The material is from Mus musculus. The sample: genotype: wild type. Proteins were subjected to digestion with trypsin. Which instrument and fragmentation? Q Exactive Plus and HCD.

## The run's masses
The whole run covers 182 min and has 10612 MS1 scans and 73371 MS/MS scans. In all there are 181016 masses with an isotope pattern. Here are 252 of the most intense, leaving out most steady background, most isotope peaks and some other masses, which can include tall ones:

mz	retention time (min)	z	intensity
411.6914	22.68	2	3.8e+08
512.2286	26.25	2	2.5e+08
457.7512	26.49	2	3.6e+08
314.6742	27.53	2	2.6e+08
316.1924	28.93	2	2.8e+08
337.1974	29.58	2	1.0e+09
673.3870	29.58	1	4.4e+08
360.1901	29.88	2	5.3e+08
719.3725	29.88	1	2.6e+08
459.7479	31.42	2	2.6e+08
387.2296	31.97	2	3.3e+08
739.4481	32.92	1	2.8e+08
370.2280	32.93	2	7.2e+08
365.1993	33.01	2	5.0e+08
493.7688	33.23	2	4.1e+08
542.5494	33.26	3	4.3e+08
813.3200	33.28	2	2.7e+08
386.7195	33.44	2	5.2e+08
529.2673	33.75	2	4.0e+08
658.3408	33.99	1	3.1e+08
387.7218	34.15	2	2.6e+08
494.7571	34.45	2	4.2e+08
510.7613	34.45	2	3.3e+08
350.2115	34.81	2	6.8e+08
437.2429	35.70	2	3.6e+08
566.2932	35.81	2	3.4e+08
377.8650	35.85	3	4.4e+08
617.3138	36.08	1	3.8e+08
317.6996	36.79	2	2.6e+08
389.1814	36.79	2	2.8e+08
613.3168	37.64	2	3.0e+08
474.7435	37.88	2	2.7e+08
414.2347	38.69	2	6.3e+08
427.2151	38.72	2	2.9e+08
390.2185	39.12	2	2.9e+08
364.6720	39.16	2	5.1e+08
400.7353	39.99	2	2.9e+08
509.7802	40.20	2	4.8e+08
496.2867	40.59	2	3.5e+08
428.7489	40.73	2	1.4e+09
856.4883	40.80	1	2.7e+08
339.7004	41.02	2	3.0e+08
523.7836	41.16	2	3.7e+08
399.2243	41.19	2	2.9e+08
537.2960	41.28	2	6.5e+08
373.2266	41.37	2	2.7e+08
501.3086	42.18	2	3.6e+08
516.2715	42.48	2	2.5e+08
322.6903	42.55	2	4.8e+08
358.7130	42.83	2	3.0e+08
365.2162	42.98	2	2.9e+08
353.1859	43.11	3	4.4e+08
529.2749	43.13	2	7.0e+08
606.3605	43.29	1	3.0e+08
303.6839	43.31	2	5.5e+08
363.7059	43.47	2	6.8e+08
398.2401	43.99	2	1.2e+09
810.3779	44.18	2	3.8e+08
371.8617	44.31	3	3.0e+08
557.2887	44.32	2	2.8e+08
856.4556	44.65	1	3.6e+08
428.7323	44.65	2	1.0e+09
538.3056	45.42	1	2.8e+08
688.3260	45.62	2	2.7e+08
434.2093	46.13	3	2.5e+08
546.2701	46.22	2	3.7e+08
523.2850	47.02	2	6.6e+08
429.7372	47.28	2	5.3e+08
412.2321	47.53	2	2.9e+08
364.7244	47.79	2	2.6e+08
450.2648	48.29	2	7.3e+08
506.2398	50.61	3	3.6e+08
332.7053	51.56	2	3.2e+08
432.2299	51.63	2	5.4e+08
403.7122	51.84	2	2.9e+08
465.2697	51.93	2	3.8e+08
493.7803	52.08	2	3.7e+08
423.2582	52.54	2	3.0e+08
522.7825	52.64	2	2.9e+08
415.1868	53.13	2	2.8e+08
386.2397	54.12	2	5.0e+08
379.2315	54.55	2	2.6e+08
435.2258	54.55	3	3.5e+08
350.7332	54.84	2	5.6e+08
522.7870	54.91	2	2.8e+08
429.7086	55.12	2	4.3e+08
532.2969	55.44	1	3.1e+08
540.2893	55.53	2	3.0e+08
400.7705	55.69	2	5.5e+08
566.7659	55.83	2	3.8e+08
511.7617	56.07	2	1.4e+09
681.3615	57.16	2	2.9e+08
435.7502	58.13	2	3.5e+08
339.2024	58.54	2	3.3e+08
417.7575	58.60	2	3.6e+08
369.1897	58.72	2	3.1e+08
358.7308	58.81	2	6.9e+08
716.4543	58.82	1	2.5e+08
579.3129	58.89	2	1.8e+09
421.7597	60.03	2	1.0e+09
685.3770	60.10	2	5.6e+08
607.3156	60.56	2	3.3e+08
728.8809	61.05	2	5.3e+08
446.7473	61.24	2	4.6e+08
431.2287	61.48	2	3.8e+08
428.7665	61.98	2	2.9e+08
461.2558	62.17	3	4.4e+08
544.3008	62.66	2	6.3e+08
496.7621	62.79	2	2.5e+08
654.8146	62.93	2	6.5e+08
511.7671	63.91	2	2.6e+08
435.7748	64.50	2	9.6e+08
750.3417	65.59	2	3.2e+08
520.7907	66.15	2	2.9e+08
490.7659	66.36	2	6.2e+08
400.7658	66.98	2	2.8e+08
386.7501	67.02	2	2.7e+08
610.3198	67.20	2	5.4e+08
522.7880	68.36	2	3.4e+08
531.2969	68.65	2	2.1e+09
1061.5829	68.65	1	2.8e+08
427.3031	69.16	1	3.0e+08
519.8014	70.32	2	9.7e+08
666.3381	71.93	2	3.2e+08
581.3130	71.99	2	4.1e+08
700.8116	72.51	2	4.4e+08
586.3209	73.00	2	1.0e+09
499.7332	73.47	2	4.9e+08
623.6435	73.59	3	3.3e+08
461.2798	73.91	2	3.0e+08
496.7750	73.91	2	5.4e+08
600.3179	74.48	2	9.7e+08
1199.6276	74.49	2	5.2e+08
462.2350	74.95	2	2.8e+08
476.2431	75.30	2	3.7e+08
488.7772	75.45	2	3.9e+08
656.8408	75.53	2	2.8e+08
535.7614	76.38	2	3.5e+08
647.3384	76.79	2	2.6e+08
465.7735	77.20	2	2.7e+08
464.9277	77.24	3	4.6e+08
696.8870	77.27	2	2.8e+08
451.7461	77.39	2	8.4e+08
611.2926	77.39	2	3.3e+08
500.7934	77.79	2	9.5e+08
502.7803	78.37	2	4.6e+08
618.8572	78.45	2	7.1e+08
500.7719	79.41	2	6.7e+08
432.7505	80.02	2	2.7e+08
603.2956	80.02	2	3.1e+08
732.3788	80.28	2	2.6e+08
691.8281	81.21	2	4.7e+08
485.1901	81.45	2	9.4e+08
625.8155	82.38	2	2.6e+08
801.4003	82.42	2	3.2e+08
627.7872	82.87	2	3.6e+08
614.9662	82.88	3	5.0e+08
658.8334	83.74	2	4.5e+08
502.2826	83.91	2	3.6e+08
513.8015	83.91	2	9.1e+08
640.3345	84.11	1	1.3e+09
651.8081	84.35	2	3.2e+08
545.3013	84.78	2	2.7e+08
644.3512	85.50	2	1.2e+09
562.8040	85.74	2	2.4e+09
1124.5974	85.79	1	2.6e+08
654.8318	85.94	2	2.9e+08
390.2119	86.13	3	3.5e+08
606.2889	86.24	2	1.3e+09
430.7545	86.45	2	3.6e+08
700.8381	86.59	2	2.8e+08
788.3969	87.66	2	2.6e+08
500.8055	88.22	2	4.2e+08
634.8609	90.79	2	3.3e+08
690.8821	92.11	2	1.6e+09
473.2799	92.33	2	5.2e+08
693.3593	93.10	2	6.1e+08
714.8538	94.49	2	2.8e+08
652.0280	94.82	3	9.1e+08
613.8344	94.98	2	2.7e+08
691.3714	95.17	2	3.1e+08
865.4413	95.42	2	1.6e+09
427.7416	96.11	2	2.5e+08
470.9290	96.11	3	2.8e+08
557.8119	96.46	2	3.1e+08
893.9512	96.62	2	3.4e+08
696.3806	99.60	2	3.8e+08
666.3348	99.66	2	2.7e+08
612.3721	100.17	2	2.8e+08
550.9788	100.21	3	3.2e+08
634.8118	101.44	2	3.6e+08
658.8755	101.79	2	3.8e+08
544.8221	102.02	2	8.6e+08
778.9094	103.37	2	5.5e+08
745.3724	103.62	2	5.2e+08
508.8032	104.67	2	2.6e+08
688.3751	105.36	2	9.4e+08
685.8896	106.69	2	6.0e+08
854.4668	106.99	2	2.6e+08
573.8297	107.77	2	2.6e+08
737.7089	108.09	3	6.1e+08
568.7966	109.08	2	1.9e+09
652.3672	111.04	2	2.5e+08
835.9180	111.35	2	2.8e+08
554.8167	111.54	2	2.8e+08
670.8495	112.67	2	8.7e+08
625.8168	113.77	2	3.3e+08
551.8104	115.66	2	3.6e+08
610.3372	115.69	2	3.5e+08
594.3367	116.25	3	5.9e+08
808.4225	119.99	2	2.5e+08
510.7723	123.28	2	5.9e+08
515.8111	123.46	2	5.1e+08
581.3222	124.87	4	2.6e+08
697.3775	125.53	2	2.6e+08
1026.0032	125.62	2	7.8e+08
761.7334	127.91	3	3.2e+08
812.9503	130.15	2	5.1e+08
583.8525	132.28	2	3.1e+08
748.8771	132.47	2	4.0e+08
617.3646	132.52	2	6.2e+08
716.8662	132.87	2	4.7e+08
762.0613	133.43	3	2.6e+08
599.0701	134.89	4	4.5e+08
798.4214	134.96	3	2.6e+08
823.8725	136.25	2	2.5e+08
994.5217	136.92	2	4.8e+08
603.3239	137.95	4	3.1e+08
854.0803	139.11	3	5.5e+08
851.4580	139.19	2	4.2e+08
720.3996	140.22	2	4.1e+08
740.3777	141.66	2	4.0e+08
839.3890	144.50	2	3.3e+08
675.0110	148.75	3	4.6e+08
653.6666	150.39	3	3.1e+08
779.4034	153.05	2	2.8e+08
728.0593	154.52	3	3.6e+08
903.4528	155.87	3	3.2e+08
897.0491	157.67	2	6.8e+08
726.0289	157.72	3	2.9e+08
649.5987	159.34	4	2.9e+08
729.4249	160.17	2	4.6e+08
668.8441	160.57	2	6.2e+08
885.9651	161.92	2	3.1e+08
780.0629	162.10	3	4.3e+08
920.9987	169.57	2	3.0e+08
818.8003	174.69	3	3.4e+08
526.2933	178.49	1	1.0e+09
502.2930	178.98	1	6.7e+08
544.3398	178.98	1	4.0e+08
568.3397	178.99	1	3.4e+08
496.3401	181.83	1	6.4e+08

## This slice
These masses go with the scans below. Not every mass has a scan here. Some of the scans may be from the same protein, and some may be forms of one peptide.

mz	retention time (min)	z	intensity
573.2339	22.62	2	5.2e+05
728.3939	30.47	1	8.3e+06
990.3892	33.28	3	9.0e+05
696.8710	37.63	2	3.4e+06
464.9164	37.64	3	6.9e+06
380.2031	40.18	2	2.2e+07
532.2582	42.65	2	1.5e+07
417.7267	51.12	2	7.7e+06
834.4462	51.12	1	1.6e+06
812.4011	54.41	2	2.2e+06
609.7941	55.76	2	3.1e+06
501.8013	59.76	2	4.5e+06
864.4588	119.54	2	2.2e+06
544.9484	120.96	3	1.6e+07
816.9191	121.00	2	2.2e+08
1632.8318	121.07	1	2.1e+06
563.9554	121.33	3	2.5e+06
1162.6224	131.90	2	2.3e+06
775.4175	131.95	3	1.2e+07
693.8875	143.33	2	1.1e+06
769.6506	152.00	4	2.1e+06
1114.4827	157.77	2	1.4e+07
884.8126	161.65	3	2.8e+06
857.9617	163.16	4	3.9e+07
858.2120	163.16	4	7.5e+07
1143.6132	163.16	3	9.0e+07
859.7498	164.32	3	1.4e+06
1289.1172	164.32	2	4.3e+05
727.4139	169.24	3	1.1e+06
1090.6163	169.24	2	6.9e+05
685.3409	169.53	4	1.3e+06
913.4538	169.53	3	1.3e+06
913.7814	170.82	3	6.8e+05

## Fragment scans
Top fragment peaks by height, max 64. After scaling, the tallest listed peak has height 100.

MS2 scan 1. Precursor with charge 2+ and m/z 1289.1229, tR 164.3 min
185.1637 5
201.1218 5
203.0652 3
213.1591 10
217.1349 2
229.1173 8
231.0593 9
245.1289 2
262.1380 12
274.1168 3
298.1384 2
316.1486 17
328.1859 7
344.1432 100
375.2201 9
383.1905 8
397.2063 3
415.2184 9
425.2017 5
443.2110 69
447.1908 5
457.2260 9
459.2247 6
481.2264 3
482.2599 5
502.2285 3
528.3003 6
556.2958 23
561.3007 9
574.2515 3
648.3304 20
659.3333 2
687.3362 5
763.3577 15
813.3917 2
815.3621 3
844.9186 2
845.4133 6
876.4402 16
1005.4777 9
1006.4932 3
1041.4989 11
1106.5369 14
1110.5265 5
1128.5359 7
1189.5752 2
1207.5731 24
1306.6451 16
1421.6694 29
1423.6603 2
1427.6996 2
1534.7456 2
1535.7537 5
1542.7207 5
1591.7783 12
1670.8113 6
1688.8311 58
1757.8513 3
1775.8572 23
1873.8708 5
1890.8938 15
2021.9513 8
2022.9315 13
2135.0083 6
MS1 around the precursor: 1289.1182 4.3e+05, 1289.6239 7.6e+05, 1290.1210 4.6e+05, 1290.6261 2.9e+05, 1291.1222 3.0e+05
Interpretation: DDLVLMDSPGIDVTTELDSWIDK, secure, 99%
Labelled peaks: 262.14: y(2), 375.22: y(3), 561.30: y(4), 648.33: y(5), 763.36: y(6), 876.44: y(7), 1005.48: y(8), 1106.54: y(9), 1207.57: y(10), 1306.65: y(11), 1421.67: y(12), 1534.75: y(13), 1591.78: y(14), 1688.83: y(15), 844.92: y(15)²⁺, 1775.86: y(16), 1890.89: y(17), 2135.01: y(19), 231.06: b(2), 344.14: b(3), 443.21: b(4), 556.30: b(5), 687.34: b(6), 1189.58: y(10)-H2O, 1670.81: y(15)-H2O, 1757.85: y(16)-H2O, 1873.87: y(17)-NH3, 425.20: b(4)-H2O, 203.07: a(2), 316.15: a(3), 415.22: a(4), 528.30: a(5), 185.16: int(LV-CO), 201.12: int(VT), 213.16: int(LV), 217.13: int(LM-CO), 229.12: int(DL), 245.13: int(LM), 274.12: int(SW), 328.19: int(DLV), 383.19: int(PGID), 447.19: int(LMDS), 459.22: int(VLMD), 482.26: int(PGIDV), 502.23: int(LDSW)

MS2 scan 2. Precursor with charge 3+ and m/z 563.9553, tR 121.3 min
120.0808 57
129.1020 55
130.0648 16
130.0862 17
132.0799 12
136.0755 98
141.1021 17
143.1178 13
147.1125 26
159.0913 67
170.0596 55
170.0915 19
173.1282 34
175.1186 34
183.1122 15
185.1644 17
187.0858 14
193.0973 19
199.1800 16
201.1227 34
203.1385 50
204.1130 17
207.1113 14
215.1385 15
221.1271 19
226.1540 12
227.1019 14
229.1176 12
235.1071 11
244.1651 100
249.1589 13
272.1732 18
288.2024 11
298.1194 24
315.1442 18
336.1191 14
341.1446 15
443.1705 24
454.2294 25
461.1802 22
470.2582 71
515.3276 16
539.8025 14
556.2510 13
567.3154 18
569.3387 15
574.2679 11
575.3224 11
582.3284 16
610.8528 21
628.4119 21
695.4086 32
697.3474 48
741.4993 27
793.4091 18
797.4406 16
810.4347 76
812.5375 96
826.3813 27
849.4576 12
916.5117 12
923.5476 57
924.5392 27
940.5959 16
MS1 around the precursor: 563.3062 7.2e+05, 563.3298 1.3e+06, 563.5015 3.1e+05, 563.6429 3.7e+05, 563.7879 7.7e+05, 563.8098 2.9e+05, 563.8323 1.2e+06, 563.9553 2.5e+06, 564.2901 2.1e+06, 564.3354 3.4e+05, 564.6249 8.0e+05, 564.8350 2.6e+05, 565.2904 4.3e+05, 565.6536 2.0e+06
Interpretation: [Carbamidomethyl]-GMNTLVGYDLVPEPK, favoured, 65%
Labelled peaks: 147.11: y(1), 244.17: y(2), 470.26: y(4), 797.44: y(7), 461.18: b(4), 574.27: b(5), 129.10: y(1)-H2O, 130.09: y(1)-NH3, 226.15: y(2)-H2O, 443.17: b(4)-H2O, 556.25: b(5)-H2O, 336.12: int(GYD), 136.08: imm Y

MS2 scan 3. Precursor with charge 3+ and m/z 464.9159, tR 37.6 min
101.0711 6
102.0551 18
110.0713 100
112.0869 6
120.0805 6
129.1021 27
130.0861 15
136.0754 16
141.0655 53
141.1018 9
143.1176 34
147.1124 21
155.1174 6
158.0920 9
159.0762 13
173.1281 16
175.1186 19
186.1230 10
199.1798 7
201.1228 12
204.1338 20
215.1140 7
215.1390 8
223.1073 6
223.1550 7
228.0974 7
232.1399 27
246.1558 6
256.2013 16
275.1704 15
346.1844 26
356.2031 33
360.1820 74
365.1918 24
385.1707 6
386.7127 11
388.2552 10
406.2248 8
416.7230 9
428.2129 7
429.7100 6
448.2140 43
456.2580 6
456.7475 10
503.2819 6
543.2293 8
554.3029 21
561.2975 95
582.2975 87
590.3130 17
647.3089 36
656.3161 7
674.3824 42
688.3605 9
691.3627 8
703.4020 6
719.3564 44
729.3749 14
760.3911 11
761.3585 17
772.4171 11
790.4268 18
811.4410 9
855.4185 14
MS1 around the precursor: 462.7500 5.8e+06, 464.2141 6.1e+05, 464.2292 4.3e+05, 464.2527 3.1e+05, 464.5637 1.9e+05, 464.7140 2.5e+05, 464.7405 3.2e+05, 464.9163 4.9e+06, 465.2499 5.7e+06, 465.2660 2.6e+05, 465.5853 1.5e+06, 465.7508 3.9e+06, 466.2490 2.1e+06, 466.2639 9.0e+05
Interpretation: RAQPEHIISEGR, secure, 99%
Labelled peaks: 175.12: y(1), 232.14: y(2), 448.21: y(4), 561.30: y(5), 674.38: y(6), 811.44: y(7), 406.22: y(7)²⁺, 356.20: b(3), 582.30: b(5), 719.36: b(6), 360.18: b(6)²⁺, 416.72: b(7)²⁺, 158.09: y(1)-NH3, 215.11: y(2)-NH3, 554.30: a(5), 691.36: a(6), 173.13: int(IS-CO), 201.12: int(IS), 101.07: imm Q, 102.06: imm E, 110.07: imm H, 112.09: imm R-NH3

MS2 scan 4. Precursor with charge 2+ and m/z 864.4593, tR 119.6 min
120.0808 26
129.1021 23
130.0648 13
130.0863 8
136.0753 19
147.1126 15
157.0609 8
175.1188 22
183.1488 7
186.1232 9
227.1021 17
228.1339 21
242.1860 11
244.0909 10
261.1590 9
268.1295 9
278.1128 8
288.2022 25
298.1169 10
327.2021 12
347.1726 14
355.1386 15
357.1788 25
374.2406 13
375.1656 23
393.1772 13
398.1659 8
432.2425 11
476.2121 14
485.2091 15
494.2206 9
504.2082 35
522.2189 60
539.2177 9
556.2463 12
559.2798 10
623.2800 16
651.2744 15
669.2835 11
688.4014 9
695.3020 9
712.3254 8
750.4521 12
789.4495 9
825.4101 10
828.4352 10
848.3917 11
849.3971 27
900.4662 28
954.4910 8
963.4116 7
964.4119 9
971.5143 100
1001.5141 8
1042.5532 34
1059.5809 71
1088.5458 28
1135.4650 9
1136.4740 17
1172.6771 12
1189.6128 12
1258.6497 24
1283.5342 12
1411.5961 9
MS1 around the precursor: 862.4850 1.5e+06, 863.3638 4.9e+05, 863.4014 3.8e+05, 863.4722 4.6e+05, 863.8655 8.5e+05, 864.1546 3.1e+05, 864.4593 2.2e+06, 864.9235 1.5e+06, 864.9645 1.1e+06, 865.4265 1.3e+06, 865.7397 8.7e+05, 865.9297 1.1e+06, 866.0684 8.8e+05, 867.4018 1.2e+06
Interpretation: LNELGISTPEELGLDK, secure, 99%
Labelled peaks: 147.11: y(1), 432.24: y(4), 900.47: y(8), 1001.51: y(9), 1088.55: y(10), 1258.65: y(12), 228.13: b(2), 357.18: b(3), 129.10: y(1)-H2O, 130.09: y(1)-NH3

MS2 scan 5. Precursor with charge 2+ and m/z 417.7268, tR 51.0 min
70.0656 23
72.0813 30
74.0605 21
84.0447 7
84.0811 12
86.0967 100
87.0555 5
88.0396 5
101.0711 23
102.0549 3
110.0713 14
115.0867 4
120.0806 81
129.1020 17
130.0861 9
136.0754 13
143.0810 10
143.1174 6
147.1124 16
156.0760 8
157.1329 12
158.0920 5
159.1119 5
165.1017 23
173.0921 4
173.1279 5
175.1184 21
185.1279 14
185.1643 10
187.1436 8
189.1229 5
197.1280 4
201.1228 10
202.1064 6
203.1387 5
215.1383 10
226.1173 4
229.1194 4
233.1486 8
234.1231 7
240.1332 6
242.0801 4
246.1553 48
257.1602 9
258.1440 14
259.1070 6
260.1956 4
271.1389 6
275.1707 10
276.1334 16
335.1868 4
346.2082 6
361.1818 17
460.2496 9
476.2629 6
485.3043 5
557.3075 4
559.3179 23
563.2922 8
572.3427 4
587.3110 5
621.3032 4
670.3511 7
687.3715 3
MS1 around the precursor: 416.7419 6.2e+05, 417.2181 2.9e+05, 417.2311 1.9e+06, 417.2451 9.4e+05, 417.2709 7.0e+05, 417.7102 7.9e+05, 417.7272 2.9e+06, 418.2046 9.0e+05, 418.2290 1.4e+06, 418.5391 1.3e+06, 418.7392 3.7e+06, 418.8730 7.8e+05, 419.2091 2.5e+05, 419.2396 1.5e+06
Interpretation: FQVVDAR, secure, 99%
Labelled peaks: 175.12: y(1), 246.16: y(2), 361.18: y(3), 460.25: y(4), 559.32: y(5), 687.37: y(6), 276.13: b(2), 158.09: y(1)-NH3, 670.35: y(6)-NH3, 335.19: y(6)-H2O²⁺, 259.11: b(2)-NH3, 72.08: imm V, 84.04: imm Q-NH3, 88.04: imm D, 101.07: imm Q, 120.08: imm F

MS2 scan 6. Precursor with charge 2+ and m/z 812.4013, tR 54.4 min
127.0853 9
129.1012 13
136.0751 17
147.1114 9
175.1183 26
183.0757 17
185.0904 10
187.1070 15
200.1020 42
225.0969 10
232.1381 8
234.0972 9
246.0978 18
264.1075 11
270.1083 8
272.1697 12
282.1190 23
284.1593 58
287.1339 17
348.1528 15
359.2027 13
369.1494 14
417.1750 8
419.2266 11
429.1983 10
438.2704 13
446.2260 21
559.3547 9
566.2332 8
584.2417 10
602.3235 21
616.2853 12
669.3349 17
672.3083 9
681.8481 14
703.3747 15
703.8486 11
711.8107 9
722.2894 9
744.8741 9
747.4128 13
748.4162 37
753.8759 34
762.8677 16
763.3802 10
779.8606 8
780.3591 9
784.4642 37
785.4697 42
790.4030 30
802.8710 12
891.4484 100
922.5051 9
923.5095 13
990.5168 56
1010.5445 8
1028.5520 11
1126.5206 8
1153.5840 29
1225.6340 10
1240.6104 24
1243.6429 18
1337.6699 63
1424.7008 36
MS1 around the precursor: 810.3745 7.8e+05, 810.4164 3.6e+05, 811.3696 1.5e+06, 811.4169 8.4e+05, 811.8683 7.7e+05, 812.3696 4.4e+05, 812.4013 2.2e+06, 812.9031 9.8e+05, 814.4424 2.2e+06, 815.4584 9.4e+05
Interpretation: AQSPSYVTSTGVSPSR, secure, 99%
Labelled peaks: 175.12: y(1), 359.20: y(3), 602.32: y(6), 703.37: y(7), 790.40: y(8), 891.45: y(9), 446.23: y(9)²⁺, 990.52: y(10), 1153.58: y(11), 1240.61: y(12), 1337.67: y(13), 669.33: y(13)²⁺, 1424.70: y(14), 200.10: b(2), 287.13: b(3), 703.85: y(14)-H2O²⁺, 183.08: b(2)-NH3, 270.11: b(3)-NH3, 185.09: int(SP), 187.11: int(VS), 284.16: int(VSP), 348.15: int(PSY), 136.08: imm Y

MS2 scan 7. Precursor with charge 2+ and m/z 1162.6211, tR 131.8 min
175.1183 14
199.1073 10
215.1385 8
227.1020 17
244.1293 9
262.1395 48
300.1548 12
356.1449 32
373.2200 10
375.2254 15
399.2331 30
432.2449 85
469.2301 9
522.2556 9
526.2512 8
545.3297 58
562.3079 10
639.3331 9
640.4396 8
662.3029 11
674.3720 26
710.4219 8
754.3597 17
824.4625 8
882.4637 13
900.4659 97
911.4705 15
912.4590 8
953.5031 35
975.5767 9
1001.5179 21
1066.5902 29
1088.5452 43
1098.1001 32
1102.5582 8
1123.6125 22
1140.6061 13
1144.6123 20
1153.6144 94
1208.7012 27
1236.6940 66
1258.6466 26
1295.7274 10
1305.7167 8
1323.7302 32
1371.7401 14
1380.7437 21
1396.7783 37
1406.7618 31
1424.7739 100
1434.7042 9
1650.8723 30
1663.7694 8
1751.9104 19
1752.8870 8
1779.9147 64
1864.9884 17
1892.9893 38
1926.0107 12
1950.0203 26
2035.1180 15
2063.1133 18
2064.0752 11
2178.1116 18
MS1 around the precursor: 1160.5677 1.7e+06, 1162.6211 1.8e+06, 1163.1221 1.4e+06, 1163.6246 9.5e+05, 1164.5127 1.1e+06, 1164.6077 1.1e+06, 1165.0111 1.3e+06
Relative to scan 4, the neutral mass is about 596.32 Da heavier. Shared peaks include scan 4's y(4), y(8), y(9), y(10) and y(12). Moved by the same mass: scan 4's b(2) to 824.46 (b(7) here), b(3) to 953.50 (b(8) here).
Interpretation: ELRPTLNELGISTPEELGLDK, secure, 99%
Labelled peaks: 262.14: y(2), 375.23: y(3), 432.24: y(4), 545.33: y(5), 674.37: y(6), 900.47: y(8), 1001.52: y(9), 1088.55: y(10), 1258.65: y(12), 1371.74: y(13), 1926.01: y(18), 1098.10: y(20)²⁺, 399.23: b(3), 710.42: b(6), 824.46: b(7), 953.50: b(8), 1066.59: b(9), 1123.61: b(10), 562.31: b(10)²⁺, 1236.69: b(11), 1323.73: b(12), 1424.77: b(13), 1650.87: b(15), 1779.91: b(16), 1892.99: b(17), 1950.02: b(18), 2063.11: b(19), 2178.11: b(20), 244.13: y(2)-H2O, 882.46: y(8)-H2O, 2064.08: y(19)-H2O, 1305.72: b(12)-H2O, 1406.76: b(13)-H2O, 215.14: a(2), 1208.70: a(11), 1295.73: a(12), 1396.78: a(13), 1751.91: a(16), 2035.12: a(19), 1153.61: prec-H2O²⁺, 199.11: int(PT), 227.10: int(PE), 300.15: int(ELG), 356.14: int(PEE), 469.23: int(PEEL), 526.25: int(PEELG), 639.33: int(PEELGL)

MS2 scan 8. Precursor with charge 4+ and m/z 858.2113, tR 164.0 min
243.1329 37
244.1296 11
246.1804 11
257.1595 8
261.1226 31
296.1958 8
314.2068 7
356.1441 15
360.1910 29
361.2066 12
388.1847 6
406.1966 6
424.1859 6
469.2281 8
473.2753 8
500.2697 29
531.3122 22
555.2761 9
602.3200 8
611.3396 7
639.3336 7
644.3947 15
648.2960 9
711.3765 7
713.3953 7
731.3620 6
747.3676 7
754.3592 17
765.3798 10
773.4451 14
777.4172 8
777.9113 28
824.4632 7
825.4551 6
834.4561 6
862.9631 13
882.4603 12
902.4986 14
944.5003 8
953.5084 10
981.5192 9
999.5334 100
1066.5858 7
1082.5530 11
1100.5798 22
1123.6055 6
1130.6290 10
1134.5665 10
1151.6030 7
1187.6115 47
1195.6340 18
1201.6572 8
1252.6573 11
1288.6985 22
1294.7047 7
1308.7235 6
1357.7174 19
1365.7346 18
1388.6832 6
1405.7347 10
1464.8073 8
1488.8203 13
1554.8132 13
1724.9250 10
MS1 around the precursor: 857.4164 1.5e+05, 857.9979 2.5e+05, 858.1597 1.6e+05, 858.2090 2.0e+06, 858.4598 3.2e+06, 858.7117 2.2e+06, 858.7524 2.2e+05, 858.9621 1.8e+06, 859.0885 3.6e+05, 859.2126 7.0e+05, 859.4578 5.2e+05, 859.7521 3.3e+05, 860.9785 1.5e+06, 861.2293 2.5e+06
Interpretation: EIYPYVIQELRPTLNELGISTPEELGLDKV at M+1, favoured, 80%
Labelled peaks: 246.18: y(2), 361.21: y(3), 531.31: y(5), 644.39: y(6), 773.45: y(7), 999.53: y(9), 500.27: y(9)²⁺, 1100.58: y(10), 1187.61: y(11), 1357.72: y(13), 243.13: b(2), 406.20: b(3), 765.38: b(6), 981.52: y(9)-H2O, 388.18: b(3)-H2O, 648.30: b(5)-H2O, 747.37: b(6)-H2O, 244.13: int(DK), 261.12: int(YP), 356.14: int(PEE), 360.19: int(PYV), 424.19: int(YPY), 469.23: int(PEEL), 473.28: int(PYVI), 555.28: int(PTLNE), 639.33: int(PEELGL)

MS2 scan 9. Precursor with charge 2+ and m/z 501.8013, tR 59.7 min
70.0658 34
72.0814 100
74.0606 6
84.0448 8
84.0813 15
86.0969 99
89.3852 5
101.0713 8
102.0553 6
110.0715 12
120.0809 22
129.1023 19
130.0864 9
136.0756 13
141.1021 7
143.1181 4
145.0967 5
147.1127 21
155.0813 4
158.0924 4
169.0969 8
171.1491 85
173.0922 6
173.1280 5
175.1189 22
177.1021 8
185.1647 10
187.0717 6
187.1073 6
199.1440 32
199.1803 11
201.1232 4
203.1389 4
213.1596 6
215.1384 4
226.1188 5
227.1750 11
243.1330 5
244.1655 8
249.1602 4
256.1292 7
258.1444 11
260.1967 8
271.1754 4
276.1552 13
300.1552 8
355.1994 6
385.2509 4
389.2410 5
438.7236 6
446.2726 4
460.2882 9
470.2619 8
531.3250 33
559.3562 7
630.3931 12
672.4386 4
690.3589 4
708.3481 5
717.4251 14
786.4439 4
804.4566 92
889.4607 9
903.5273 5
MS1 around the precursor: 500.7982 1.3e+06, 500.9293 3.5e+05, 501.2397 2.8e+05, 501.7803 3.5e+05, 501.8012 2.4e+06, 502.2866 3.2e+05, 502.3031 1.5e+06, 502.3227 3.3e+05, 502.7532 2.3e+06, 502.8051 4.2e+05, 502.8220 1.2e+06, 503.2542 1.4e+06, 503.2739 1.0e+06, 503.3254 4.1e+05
Interpretation: VVSSVATALR, secure, 99%
Labelled peaks: 175.12: y(1), 460.29: y(4), 531.33: y(5), 630.39: y(6), 717.43: y(7), 804.46: y(8), 903.53: y(9), 199.14: b(2), 158.09: y(1)-NH3, 271.18: y(2)-NH3, 786.44: y(8)-H2O, 355.20: b(4)-H2O, 171.15: a(2), 145.10: int(AT-CO), 155.08: int(AT-H2O), 169.10: int(VS-H2O), 173.09: int(AT), 187.11: int(VS), 258.14: int(SVA), 72.08: imm V, 74.06: imm T, 86.10: imm L/I

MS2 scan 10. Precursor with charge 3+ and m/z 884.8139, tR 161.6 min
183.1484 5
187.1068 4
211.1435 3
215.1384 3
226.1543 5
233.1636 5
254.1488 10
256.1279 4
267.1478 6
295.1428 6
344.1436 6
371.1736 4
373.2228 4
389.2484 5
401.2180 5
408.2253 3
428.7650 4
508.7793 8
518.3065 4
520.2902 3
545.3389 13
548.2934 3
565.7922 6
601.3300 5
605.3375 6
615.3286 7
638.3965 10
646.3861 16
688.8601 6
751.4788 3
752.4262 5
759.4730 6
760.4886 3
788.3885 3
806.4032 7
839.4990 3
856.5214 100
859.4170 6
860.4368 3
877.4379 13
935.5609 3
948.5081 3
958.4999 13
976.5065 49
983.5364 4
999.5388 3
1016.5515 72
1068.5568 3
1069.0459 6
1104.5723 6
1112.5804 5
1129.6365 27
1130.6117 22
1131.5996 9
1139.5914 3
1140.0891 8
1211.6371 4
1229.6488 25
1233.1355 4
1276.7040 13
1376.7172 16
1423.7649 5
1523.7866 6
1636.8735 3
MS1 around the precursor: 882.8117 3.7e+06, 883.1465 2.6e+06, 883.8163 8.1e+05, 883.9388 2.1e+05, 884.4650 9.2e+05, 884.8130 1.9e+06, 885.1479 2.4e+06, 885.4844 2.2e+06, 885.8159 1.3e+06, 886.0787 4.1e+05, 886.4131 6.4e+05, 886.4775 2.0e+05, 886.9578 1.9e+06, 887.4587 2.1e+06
Interpretation: EEISPHLAVPGVFFIC[Carbamidomethyl]PLTGVTLR, secure, 99%
Labelled peaks: 389.25: y(3), 545.34: y(5), 646.39: y(6), 759.47: y(7), 856.52: y(8), 428.77: y(8)²⁺, 1016.55: y(9), 508.78: y(9)²⁺, 1129.64: y(10), 1276.70: y(11), 1423.76: y(12), 806.40: b(7), 877.44: b(8), 976.51: b(9), 565.79: b(11)²⁺, 1229.65: b(12), 615.33: b(12)²⁺, 1376.72: b(13), 688.86: b(13)²⁺, 1523.79: b(14), 1636.87: b(15), 839.50: y(8)-NH3, 788.39: b(7)-H2O, 958.50: b(9)-H2O, 1211.64: b(12)-H2O, 948.51: a(9), 183.15: int(PL-CO), 211.14: int(PL), 215.14: int(LT), 254.15: int(VPG), 267.15: int(FF-CO), 295.14: int(FF), 371.17: int(IC[Carbamidomethyl]P), 401.22: int(PGVF), 408.23: int(FFI), 518.31: int(PHLAV)

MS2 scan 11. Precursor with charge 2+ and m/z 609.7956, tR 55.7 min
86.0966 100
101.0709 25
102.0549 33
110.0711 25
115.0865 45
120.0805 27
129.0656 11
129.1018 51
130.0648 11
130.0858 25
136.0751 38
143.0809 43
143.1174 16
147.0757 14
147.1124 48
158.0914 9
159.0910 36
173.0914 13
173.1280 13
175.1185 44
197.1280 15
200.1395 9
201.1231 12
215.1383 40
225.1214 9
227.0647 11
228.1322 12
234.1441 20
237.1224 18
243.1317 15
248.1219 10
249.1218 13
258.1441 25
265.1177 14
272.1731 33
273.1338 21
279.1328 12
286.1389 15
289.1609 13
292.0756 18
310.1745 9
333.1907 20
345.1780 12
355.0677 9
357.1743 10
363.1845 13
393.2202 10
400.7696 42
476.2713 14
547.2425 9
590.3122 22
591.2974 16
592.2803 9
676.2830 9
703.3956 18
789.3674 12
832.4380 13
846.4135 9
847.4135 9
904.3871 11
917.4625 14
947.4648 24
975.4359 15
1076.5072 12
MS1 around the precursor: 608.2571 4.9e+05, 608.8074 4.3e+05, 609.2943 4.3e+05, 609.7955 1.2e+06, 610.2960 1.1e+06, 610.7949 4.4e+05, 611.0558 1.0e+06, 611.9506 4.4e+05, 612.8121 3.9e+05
Interpretation: AAEDELNIESK, secure, 99%
Labelled peaks: 147.11: y(1), 234.14: y(2), 363.18: y(3), 476.27: y(4), 590.31: y(5), 703.40: y(6), 832.44: y(7), 947.46: y(8), 1076.51: y(9), 143.08: b(2), 129.10: y(1)-H2O, 130.09: y(1)-NH3, 345.18: y(3)-H2O, 115.09: a(2), 357.17: int(ELN), 86.10: imm L/I, 102.05: imm E

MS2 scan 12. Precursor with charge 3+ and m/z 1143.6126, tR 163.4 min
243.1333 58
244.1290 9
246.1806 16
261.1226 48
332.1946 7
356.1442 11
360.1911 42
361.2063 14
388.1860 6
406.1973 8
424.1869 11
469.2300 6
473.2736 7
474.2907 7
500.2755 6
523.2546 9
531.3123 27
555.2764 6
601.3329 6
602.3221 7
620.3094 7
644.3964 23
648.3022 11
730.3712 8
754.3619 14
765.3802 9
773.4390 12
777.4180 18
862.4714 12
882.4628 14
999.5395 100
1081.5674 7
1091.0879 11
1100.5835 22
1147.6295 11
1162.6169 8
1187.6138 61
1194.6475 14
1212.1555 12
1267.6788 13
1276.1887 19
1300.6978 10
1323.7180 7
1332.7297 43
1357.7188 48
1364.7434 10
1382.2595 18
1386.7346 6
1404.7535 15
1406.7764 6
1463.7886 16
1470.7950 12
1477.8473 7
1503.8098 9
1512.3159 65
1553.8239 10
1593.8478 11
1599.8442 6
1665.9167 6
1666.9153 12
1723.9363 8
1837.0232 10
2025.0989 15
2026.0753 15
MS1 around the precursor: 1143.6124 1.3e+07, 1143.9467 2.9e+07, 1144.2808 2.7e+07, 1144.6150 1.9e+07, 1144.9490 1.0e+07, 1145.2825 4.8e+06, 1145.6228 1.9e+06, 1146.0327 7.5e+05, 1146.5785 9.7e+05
Interpretation: EIYPYVIQELRPTLNELGISTPEELGLDKV, secure, 99%
Labelled peaks: 246.18: y(2), 361.21: y(3), 474.29: y(4), 531.31: y(5), 644.40: y(6), 773.44: y(7), 999.54: y(9), 500.28: y(9)²⁺, 1100.58: y(10), 1187.61: y(11), 1300.70: y(12), 1357.72: y(13), 1470.80: y(14), 1599.84: y(15), 1091.09: y(20)²⁺, 1147.63: y(21)²⁺, 1212.16: y(22)²⁺, 1276.19: y(23)²⁺, 1332.73: y(24)²⁺, 1382.26: y(25)²⁺, 1463.79: y(26)²⁺, 1512.32: y(27)²⁺, 1593.85: y(28)²⁺, 243.13: b(2), 406.20: b(3), 765.38: b(6), 1404.75: b(11), 1267.68: y(23)-NH3²⁺, 1323.72: y(24)-H2O²⁺, 1503.81: y(27)-NH3²⁺, 388.19: b(3)-H2O, 648.30: b(5)-H2O, 1386.73: b(11)-H2O, 244.13: int(DK), 261.12: int(YP), 356.14: int(PEE), 360.19: int(PYV), 424.19: int(YPY), 469.23: int(PEEL), 473.27: int(PYVI), 523.25: int(YPYV), 555.28: int(PTLNE), 601.33: int(PYVIQ), 730.37: int(PYVIQE)

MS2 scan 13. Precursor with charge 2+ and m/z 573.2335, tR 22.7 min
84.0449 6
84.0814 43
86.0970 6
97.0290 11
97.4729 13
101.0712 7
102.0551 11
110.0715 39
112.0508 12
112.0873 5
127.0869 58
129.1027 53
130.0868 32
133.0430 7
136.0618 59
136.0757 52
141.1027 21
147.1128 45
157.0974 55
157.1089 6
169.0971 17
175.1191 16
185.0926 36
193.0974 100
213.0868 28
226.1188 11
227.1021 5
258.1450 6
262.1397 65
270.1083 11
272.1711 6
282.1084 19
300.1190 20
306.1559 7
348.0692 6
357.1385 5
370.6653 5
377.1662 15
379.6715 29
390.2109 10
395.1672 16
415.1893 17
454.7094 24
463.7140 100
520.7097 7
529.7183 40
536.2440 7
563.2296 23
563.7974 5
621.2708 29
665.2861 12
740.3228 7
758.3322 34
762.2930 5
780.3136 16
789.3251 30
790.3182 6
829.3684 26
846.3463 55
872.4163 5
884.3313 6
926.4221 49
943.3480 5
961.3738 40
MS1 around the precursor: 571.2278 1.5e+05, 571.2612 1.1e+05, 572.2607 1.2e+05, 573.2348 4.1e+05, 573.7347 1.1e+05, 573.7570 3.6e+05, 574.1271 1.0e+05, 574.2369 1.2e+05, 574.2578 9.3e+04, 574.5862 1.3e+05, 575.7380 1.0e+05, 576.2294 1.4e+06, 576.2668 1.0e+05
Interpretation: SPDGPEGEDDK, secure, 99%
Labelled peaks: 147.11: y(1), 262.14: y(2), 377.17: y(3), 563.23: y(5), 789.33: y(7), 395.17: y(7)²⁺, 846.35: y(8), 961.37: y(9), 529.72: y(10)²⁺, 185.09: b(2), 300.12: b(3), 357.14: b(4), 884.33: b(9), 129.10: y(1)-H2O, 130.09: y(1)-NH3, 520.71: y(10)-H2O²⁺, 282.11: b(3)-H2O, 157.10: a(2), 270.11: int(PDG), 84.04: imm E-H2O, 84.08: imm K-NH3, 102.06: imm E
Another precursor seems to contribute: GYPAHTEEDK, 2+, precursor 573.76. Ions: 621.27: y(5), 758.33: y(6), 829.37: y(7), 926.42: y(8)

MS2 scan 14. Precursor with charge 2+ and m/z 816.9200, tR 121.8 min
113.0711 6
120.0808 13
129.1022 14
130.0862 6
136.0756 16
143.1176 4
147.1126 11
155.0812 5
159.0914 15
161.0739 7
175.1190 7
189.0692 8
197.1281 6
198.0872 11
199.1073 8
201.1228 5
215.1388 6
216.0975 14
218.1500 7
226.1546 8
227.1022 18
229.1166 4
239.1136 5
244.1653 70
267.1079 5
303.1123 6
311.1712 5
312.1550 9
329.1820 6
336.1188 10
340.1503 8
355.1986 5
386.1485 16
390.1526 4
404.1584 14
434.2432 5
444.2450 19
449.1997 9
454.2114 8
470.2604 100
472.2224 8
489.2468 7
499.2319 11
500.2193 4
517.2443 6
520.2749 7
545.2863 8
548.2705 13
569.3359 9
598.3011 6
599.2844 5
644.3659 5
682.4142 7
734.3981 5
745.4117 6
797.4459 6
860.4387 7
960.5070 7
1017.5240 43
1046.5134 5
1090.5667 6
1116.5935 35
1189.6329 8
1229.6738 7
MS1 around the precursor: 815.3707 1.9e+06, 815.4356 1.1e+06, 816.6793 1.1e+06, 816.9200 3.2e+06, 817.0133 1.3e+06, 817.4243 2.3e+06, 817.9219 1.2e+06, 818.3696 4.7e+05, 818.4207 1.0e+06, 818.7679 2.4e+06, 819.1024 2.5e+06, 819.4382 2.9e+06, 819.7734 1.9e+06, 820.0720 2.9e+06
Interpretation: GMNTLVGYDLVPEPK, secure, 99%
Labelled peaks: 147.11: y(1), 244.17: y(2), 470.26: y(4), 682.41: y(6), 797.45: y(7), 960.51: y(8), 1017.52: y(9), 1116.59: y(10), 1229.67: y(11), 189.07: b(2), 303.11: b(3), 404.16: b(4), 517.24: b(5), 129.10: y(1)-H2O, 130.09: y(1)-NH3, 226.15: y(2)-H2O, 355.20: y(3)-H2O, 386.15: b(4)-H2O, 499.23: b(5)-H2O, 500.22: b(5)-NH3, 598.30: b(6)-H2O, 599.28: b(6)-NH3, 161.07: a(2), 489.25: a(5), 197.13: int(VP), 198.09: int(NT-H2O), 199.11: int(PE-CO), 201.12: int(DL-CO), 215.14: int(TL), 216.10: int(NT), 227.10: int(PE), 229.12: int(DL), 311.17: int(NTL-H2O), 329.18: int(NTL), 336.12: int(GYD), 449.20: int(GYDL), 136.08: imm Y

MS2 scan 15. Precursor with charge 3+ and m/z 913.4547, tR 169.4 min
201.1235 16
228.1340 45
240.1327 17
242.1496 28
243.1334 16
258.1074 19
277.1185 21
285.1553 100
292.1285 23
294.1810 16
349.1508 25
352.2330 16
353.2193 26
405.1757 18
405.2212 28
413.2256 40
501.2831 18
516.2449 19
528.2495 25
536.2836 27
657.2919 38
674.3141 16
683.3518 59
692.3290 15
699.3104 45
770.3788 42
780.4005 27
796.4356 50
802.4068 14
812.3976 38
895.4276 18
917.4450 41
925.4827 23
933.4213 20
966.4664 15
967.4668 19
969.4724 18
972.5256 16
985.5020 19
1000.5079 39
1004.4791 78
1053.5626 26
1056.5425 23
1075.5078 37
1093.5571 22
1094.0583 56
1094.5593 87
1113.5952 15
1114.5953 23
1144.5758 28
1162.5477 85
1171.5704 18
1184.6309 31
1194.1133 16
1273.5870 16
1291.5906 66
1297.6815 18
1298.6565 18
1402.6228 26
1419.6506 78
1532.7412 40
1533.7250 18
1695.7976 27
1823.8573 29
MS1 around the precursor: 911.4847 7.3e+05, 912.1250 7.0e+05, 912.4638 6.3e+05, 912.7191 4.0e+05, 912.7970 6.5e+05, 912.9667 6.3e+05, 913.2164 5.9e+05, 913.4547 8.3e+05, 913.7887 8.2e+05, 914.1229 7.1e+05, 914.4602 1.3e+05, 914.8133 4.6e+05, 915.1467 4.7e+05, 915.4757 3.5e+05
Interpretation: INGIFEQLGAYIQESASFLEDTHR, secure, 99%
Labelled peaks: 413.23: y(3), 528.25: y(4), 657.29: y(5), 770.38: y(6), 917.45: y(7), 1004.48: y(8), 1075.51: y(9), 1162.55: y(10), 1291.59: y(11), 1419.65: y(12), 1532.74: y(13), 1695.80: y(14), 1823.86: y(16), 228.13: b(2), 285.16: b(3), 802.41: b(7), 1273.59: y(11)-H2O, 1402.62: y(12)-NH3, 242.15: int(QL), 243.13: int(LE), 258.11: int(EQ), 277.12: int(FE), 292.13: int(GAY), 405.18: int(FEQ)

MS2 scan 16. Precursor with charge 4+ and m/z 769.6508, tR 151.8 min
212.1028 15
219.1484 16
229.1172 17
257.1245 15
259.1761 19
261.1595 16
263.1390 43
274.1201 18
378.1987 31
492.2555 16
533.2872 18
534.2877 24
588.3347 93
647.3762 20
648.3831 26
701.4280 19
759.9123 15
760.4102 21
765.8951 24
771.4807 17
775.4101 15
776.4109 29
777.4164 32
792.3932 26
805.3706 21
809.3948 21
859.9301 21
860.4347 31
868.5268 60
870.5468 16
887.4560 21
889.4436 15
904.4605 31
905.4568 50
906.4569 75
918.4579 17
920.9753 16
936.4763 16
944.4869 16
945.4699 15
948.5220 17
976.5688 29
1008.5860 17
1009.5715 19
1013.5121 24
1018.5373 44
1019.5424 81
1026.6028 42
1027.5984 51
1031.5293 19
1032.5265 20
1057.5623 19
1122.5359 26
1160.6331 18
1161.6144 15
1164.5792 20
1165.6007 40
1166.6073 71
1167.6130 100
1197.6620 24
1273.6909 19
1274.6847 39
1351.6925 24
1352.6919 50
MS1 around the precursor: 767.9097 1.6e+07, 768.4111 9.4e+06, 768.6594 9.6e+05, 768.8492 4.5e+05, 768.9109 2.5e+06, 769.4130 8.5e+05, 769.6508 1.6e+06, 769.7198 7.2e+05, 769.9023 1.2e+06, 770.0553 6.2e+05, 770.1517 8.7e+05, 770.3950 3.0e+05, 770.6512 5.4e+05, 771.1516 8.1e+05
Interpretation: AFGHHSVSLLDGGFRHWLNQNLPISSGK at M+1, probable, 90%
Labelled peaks: 378.20: y(4), 588.33: y(6), 1057.56: y(10), 1013.51: y(18)²⁺, 936.48: b(9), 1164.58: b(11), 859.93: b(16)²⁺, 1161.61: y(21)-NH3²⁺, 805.37: b(8)-H2O, 918.46: b(9)-H2O, 860.43: b(16)²⁺+i

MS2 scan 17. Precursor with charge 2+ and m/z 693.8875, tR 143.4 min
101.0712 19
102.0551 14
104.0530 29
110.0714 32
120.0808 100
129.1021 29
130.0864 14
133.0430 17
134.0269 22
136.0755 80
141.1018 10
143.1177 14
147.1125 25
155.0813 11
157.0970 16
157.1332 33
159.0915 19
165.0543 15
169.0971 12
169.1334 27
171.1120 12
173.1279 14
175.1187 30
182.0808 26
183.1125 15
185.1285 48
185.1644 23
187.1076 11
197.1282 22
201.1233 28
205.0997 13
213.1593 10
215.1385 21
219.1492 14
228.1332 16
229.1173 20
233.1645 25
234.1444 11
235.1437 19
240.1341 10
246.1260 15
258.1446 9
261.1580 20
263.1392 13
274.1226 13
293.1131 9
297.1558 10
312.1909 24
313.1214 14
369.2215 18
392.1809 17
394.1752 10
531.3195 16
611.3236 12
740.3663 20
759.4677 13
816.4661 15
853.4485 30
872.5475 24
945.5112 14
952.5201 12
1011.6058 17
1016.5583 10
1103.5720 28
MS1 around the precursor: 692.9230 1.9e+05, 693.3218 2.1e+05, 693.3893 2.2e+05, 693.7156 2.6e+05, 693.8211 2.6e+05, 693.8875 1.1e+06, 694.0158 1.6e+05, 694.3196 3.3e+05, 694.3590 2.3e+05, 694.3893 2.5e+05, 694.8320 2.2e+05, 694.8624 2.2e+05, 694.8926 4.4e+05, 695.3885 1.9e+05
Interpretation: ALVSAQ[Deamidated]WVAEALK, secure, 99%
Labelled peaks: 147.11: y(1), 531.32: y(5), 816.47: y(7), 945.51: y(8), 1016.56: y(9), 1103.57: y(10), 185.13: b(2), 129.10: y(1)-H2O, 130.09: y(1)-NH3, 740.37: b(7)-NH3, 157.13: a(2), 102.06: imm E, 159.09: imm W

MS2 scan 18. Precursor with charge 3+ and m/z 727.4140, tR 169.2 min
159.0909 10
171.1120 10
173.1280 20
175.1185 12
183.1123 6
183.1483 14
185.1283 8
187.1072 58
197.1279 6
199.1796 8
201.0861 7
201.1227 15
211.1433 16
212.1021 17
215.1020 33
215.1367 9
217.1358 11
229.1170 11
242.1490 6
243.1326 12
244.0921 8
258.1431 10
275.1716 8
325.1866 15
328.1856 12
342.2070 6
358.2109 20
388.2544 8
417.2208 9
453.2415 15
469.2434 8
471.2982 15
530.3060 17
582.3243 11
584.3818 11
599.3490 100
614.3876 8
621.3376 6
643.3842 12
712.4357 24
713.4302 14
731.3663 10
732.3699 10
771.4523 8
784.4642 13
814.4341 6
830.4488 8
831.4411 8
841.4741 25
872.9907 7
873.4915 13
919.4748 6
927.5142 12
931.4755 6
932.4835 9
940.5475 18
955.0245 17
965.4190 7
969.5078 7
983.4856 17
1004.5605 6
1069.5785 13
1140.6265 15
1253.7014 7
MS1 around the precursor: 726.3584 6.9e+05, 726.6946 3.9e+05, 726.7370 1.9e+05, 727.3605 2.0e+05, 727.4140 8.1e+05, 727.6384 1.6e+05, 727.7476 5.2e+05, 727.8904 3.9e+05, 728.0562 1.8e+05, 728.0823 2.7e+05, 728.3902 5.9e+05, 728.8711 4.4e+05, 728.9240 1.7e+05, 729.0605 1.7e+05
Interpretation: DVIEPLFLLAEVEIPNIQK, secure, 99%
Labelled peaks: 275.17: y(2), 388.25: y(3), 599.35: y(5), 712.44: y(6), 841.47: y(7), 940.55: y(8), 1069.58: y(9), 1140.63: y(10), 1253.70: y(11), 215.10: b(2), 328.19: b(3), 814.43: b(7), 927.51: b(8), 258.14: y(2)-NH3, 582.32: y(5)-NH3, 187.11: a(2), 183.15: int(PL-CO), 185.13: int(LA), 201.09: int(AE), 201.12: int(EV-CO), 211.14: int(PL), 212.10: int(PN), 215.14: int(IE-CO), 229.12: int(EV), 242.15: int(IQ), 243.13: int(IE), 325.19: int(IPN), 358.21: int(PLF), 453.24: int(PNIQ), 471.30: int(PLFL), 584.38: int(PLFLL)

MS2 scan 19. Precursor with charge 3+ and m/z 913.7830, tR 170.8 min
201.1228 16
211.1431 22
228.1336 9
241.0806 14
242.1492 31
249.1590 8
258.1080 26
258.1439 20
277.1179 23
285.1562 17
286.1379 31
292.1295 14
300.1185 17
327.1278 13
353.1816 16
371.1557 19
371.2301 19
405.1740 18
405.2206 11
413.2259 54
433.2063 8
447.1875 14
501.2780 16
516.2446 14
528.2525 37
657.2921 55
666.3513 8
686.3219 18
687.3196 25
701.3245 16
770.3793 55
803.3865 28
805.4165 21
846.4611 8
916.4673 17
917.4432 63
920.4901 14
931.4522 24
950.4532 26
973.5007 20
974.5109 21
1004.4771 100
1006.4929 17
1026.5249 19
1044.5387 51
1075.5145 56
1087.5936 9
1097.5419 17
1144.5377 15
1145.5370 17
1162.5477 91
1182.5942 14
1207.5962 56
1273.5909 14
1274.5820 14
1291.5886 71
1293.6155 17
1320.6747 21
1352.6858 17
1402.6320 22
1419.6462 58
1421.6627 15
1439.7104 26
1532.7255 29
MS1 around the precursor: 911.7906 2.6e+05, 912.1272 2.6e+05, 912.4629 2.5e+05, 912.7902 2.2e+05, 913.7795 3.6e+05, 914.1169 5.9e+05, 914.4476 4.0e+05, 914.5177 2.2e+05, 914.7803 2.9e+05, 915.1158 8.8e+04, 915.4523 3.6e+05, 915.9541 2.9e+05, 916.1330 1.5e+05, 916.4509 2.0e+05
Interpretation: INGIFEQ[Deamidated]LGAYIQESASFLEDTHR, outside chance, 35%; IN[Deamidated]GIFEQLGAYIQESASFLEDTHR, outside chance, 35%
Too few site-determining ions to place the modification firmly.
Labelled peaks (best match): 413.23: y(3), 528.25: y(4), 657.29: y(5), 770.38: y(6), 917.44: y(7), 1004.48: y(8), 1075.51: y(9), 1162.55: y(10), 1291.59: y(11), 1419.65: y(12), 1532.73: y(13), 228.13: b(2), 285.16: b(3), 803.39: b(7), 916.47: b(8), 973.50: b(9), 1044.54: b(10), 1207.60: b(11), 1320.67: b(12), 1144.54: y(10)-H2O, 1145.54: y(10)-NH3, 1273.59: y(11)-H2O, 1274.58: y(11)-NH3, 1402.63: y(12)-NH3, 701.32: y(12)-H2O²⁺, 1026.52: b(10)-H2O, 242.15: int(IQ), 258.11: int(QE), 277.12: int(FE), 292.13: int(GAY), 974.51: b(9)+i

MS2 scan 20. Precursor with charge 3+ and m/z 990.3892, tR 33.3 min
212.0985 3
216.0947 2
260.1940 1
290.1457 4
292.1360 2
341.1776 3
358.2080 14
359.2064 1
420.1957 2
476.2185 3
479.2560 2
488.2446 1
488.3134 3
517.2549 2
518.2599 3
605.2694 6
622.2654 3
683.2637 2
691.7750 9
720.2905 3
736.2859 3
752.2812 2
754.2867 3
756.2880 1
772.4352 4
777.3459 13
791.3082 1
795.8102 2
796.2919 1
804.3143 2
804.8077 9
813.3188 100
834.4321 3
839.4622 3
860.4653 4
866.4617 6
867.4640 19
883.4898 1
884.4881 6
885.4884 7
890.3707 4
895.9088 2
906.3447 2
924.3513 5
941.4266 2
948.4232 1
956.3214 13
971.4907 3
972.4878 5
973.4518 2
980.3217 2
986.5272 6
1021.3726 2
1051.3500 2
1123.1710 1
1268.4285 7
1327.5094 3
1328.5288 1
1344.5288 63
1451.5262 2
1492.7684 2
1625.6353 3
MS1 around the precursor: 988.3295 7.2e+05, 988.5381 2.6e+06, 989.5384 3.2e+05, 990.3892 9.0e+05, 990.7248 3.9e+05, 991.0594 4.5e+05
Interpretation: unknown

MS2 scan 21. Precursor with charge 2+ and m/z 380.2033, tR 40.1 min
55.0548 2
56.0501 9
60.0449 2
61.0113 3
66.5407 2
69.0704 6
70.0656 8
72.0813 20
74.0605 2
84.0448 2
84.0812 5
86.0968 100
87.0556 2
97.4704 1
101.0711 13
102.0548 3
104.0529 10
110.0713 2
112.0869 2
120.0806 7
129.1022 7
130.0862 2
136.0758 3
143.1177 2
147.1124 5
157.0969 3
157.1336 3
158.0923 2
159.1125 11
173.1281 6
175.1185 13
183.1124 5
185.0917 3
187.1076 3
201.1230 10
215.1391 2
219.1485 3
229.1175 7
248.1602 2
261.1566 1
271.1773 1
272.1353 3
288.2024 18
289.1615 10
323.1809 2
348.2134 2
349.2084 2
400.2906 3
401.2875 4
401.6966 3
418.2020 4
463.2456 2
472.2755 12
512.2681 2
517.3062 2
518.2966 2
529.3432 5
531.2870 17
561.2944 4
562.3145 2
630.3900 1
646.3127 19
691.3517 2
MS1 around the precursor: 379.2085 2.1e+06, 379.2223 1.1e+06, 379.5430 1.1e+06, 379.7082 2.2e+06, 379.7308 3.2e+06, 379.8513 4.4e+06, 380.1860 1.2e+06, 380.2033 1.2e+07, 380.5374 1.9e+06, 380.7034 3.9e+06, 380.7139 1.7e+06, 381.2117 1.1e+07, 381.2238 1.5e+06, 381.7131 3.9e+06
Interpretation: no reliable match

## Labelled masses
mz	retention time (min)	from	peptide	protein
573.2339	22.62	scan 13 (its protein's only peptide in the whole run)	SPDGPEGEDDK	Sema4d (rests on one peptide)
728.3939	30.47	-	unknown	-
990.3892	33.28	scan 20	unknown	-
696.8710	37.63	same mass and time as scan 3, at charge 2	RAQPEHIISEGR	Mpst
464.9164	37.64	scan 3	RAQPEHIISEGR	Mpst
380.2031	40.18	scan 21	unknown	-
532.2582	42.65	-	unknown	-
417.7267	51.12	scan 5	FQVVDAR	Mpst
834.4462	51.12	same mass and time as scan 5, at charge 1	FQVVDAR	Mpst
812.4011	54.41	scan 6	AQSPSYVTSTGVSPSR	Pkp4
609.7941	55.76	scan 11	AAEDELNIESK	Spg7
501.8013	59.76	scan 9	VVSSVATALR	Pkp4
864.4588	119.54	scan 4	LNELGISTPEELGLDK	Cox5a
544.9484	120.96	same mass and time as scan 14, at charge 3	GMNTLVGYDLVPEPK	Cox5a
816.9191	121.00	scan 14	GMNTLVGYDLVPEPK	Cox5a
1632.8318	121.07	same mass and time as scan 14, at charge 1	GMNTLVGYDLVPEPK	Cox5a
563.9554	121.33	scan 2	[Carbamidomethyl]-GMNTLVGYDLVPEPK (uncertain)	Cox5a, if the peptide is right
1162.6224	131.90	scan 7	ELRPTLNELGISTPEELGLDK	Cox5a
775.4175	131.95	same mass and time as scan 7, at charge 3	ELRPTLNELGISTPEELGLDK	Cox5a
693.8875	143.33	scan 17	ALVSAQ[Deamidated]WVAEALK	Mpst
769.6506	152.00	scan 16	AFGHHSVSLLDGGFRHWLNQNLPISSGK at M+1	Mpst
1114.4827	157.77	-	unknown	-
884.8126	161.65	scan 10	EEISPHLAVPGVFFIC[Carbamidomethyl]PLTGVTLR	Ubxn6
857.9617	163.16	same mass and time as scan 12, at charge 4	EIYPYVIQELRPTLNELGISTPEELGLDKV	Cox5a
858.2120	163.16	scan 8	EIYPYVIQELRPTLNELGISTPEELGLDKV at M+1 (uncertain)	Cox5a, if the peptide is right
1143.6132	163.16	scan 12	EIYPYVIQELRPTLNELGISTPEELGLDKV	Cox5a
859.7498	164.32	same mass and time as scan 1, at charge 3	DDLVLMDSPGIDVTTELDSWIDK	Mfn2
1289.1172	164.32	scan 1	DDLVLMDSPGIDVTTELDSWIDK	Mfn2
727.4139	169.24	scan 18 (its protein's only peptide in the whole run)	DVIEPLFLLAEVEIPNIQK	Arhgap44 (rests on one peptide)
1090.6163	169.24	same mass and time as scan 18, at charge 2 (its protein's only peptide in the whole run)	DVIEPLFLLAEVEIPNIQK	Arhgap44 (rests on one peptide)
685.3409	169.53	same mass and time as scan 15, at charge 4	INGIFEQLGAYIQESASFLEDTHR	Mfn2
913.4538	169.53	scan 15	INGIFEQLGAYIQESASFLEDTHR	Mfn2
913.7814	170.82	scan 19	INGIFEQ[Deamidated]LGAYIQESASFLEDTHR (only a guess)	Mfn2, if the peptide is right

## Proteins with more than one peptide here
- Scans 1 and 15: 2 peptides of Mitofusin-2 (Mfn2, Q80U63). These scans cover residues 39-62 and 193-215 of its 757 residues. Scan 19 may belong here too.
- Scans 3, 5, 16 and 17: 4 peptides of 3-mercaptopyruvate sulfurtransferase (Mpst, Q99J99). These scans cover residues 9-21, 119-146, 178-184 and 282-293 of its 297 residues.
- Scans 4, 7, 12 and 14: 4 peptides of Cytochrome c oxidase subunit 5A, mitochondrial (Cox5a, P12787). These scans cover residues 69-83 and 117-146 of its 146 residues. Scans 2 and 8 may belong here too.
- Scans 6 and 9: 2 peptides of Plakophilin-4 (Pkp4, Q68FH0). These scans cover residues 218-233 and 887-896 of its 1190 residues.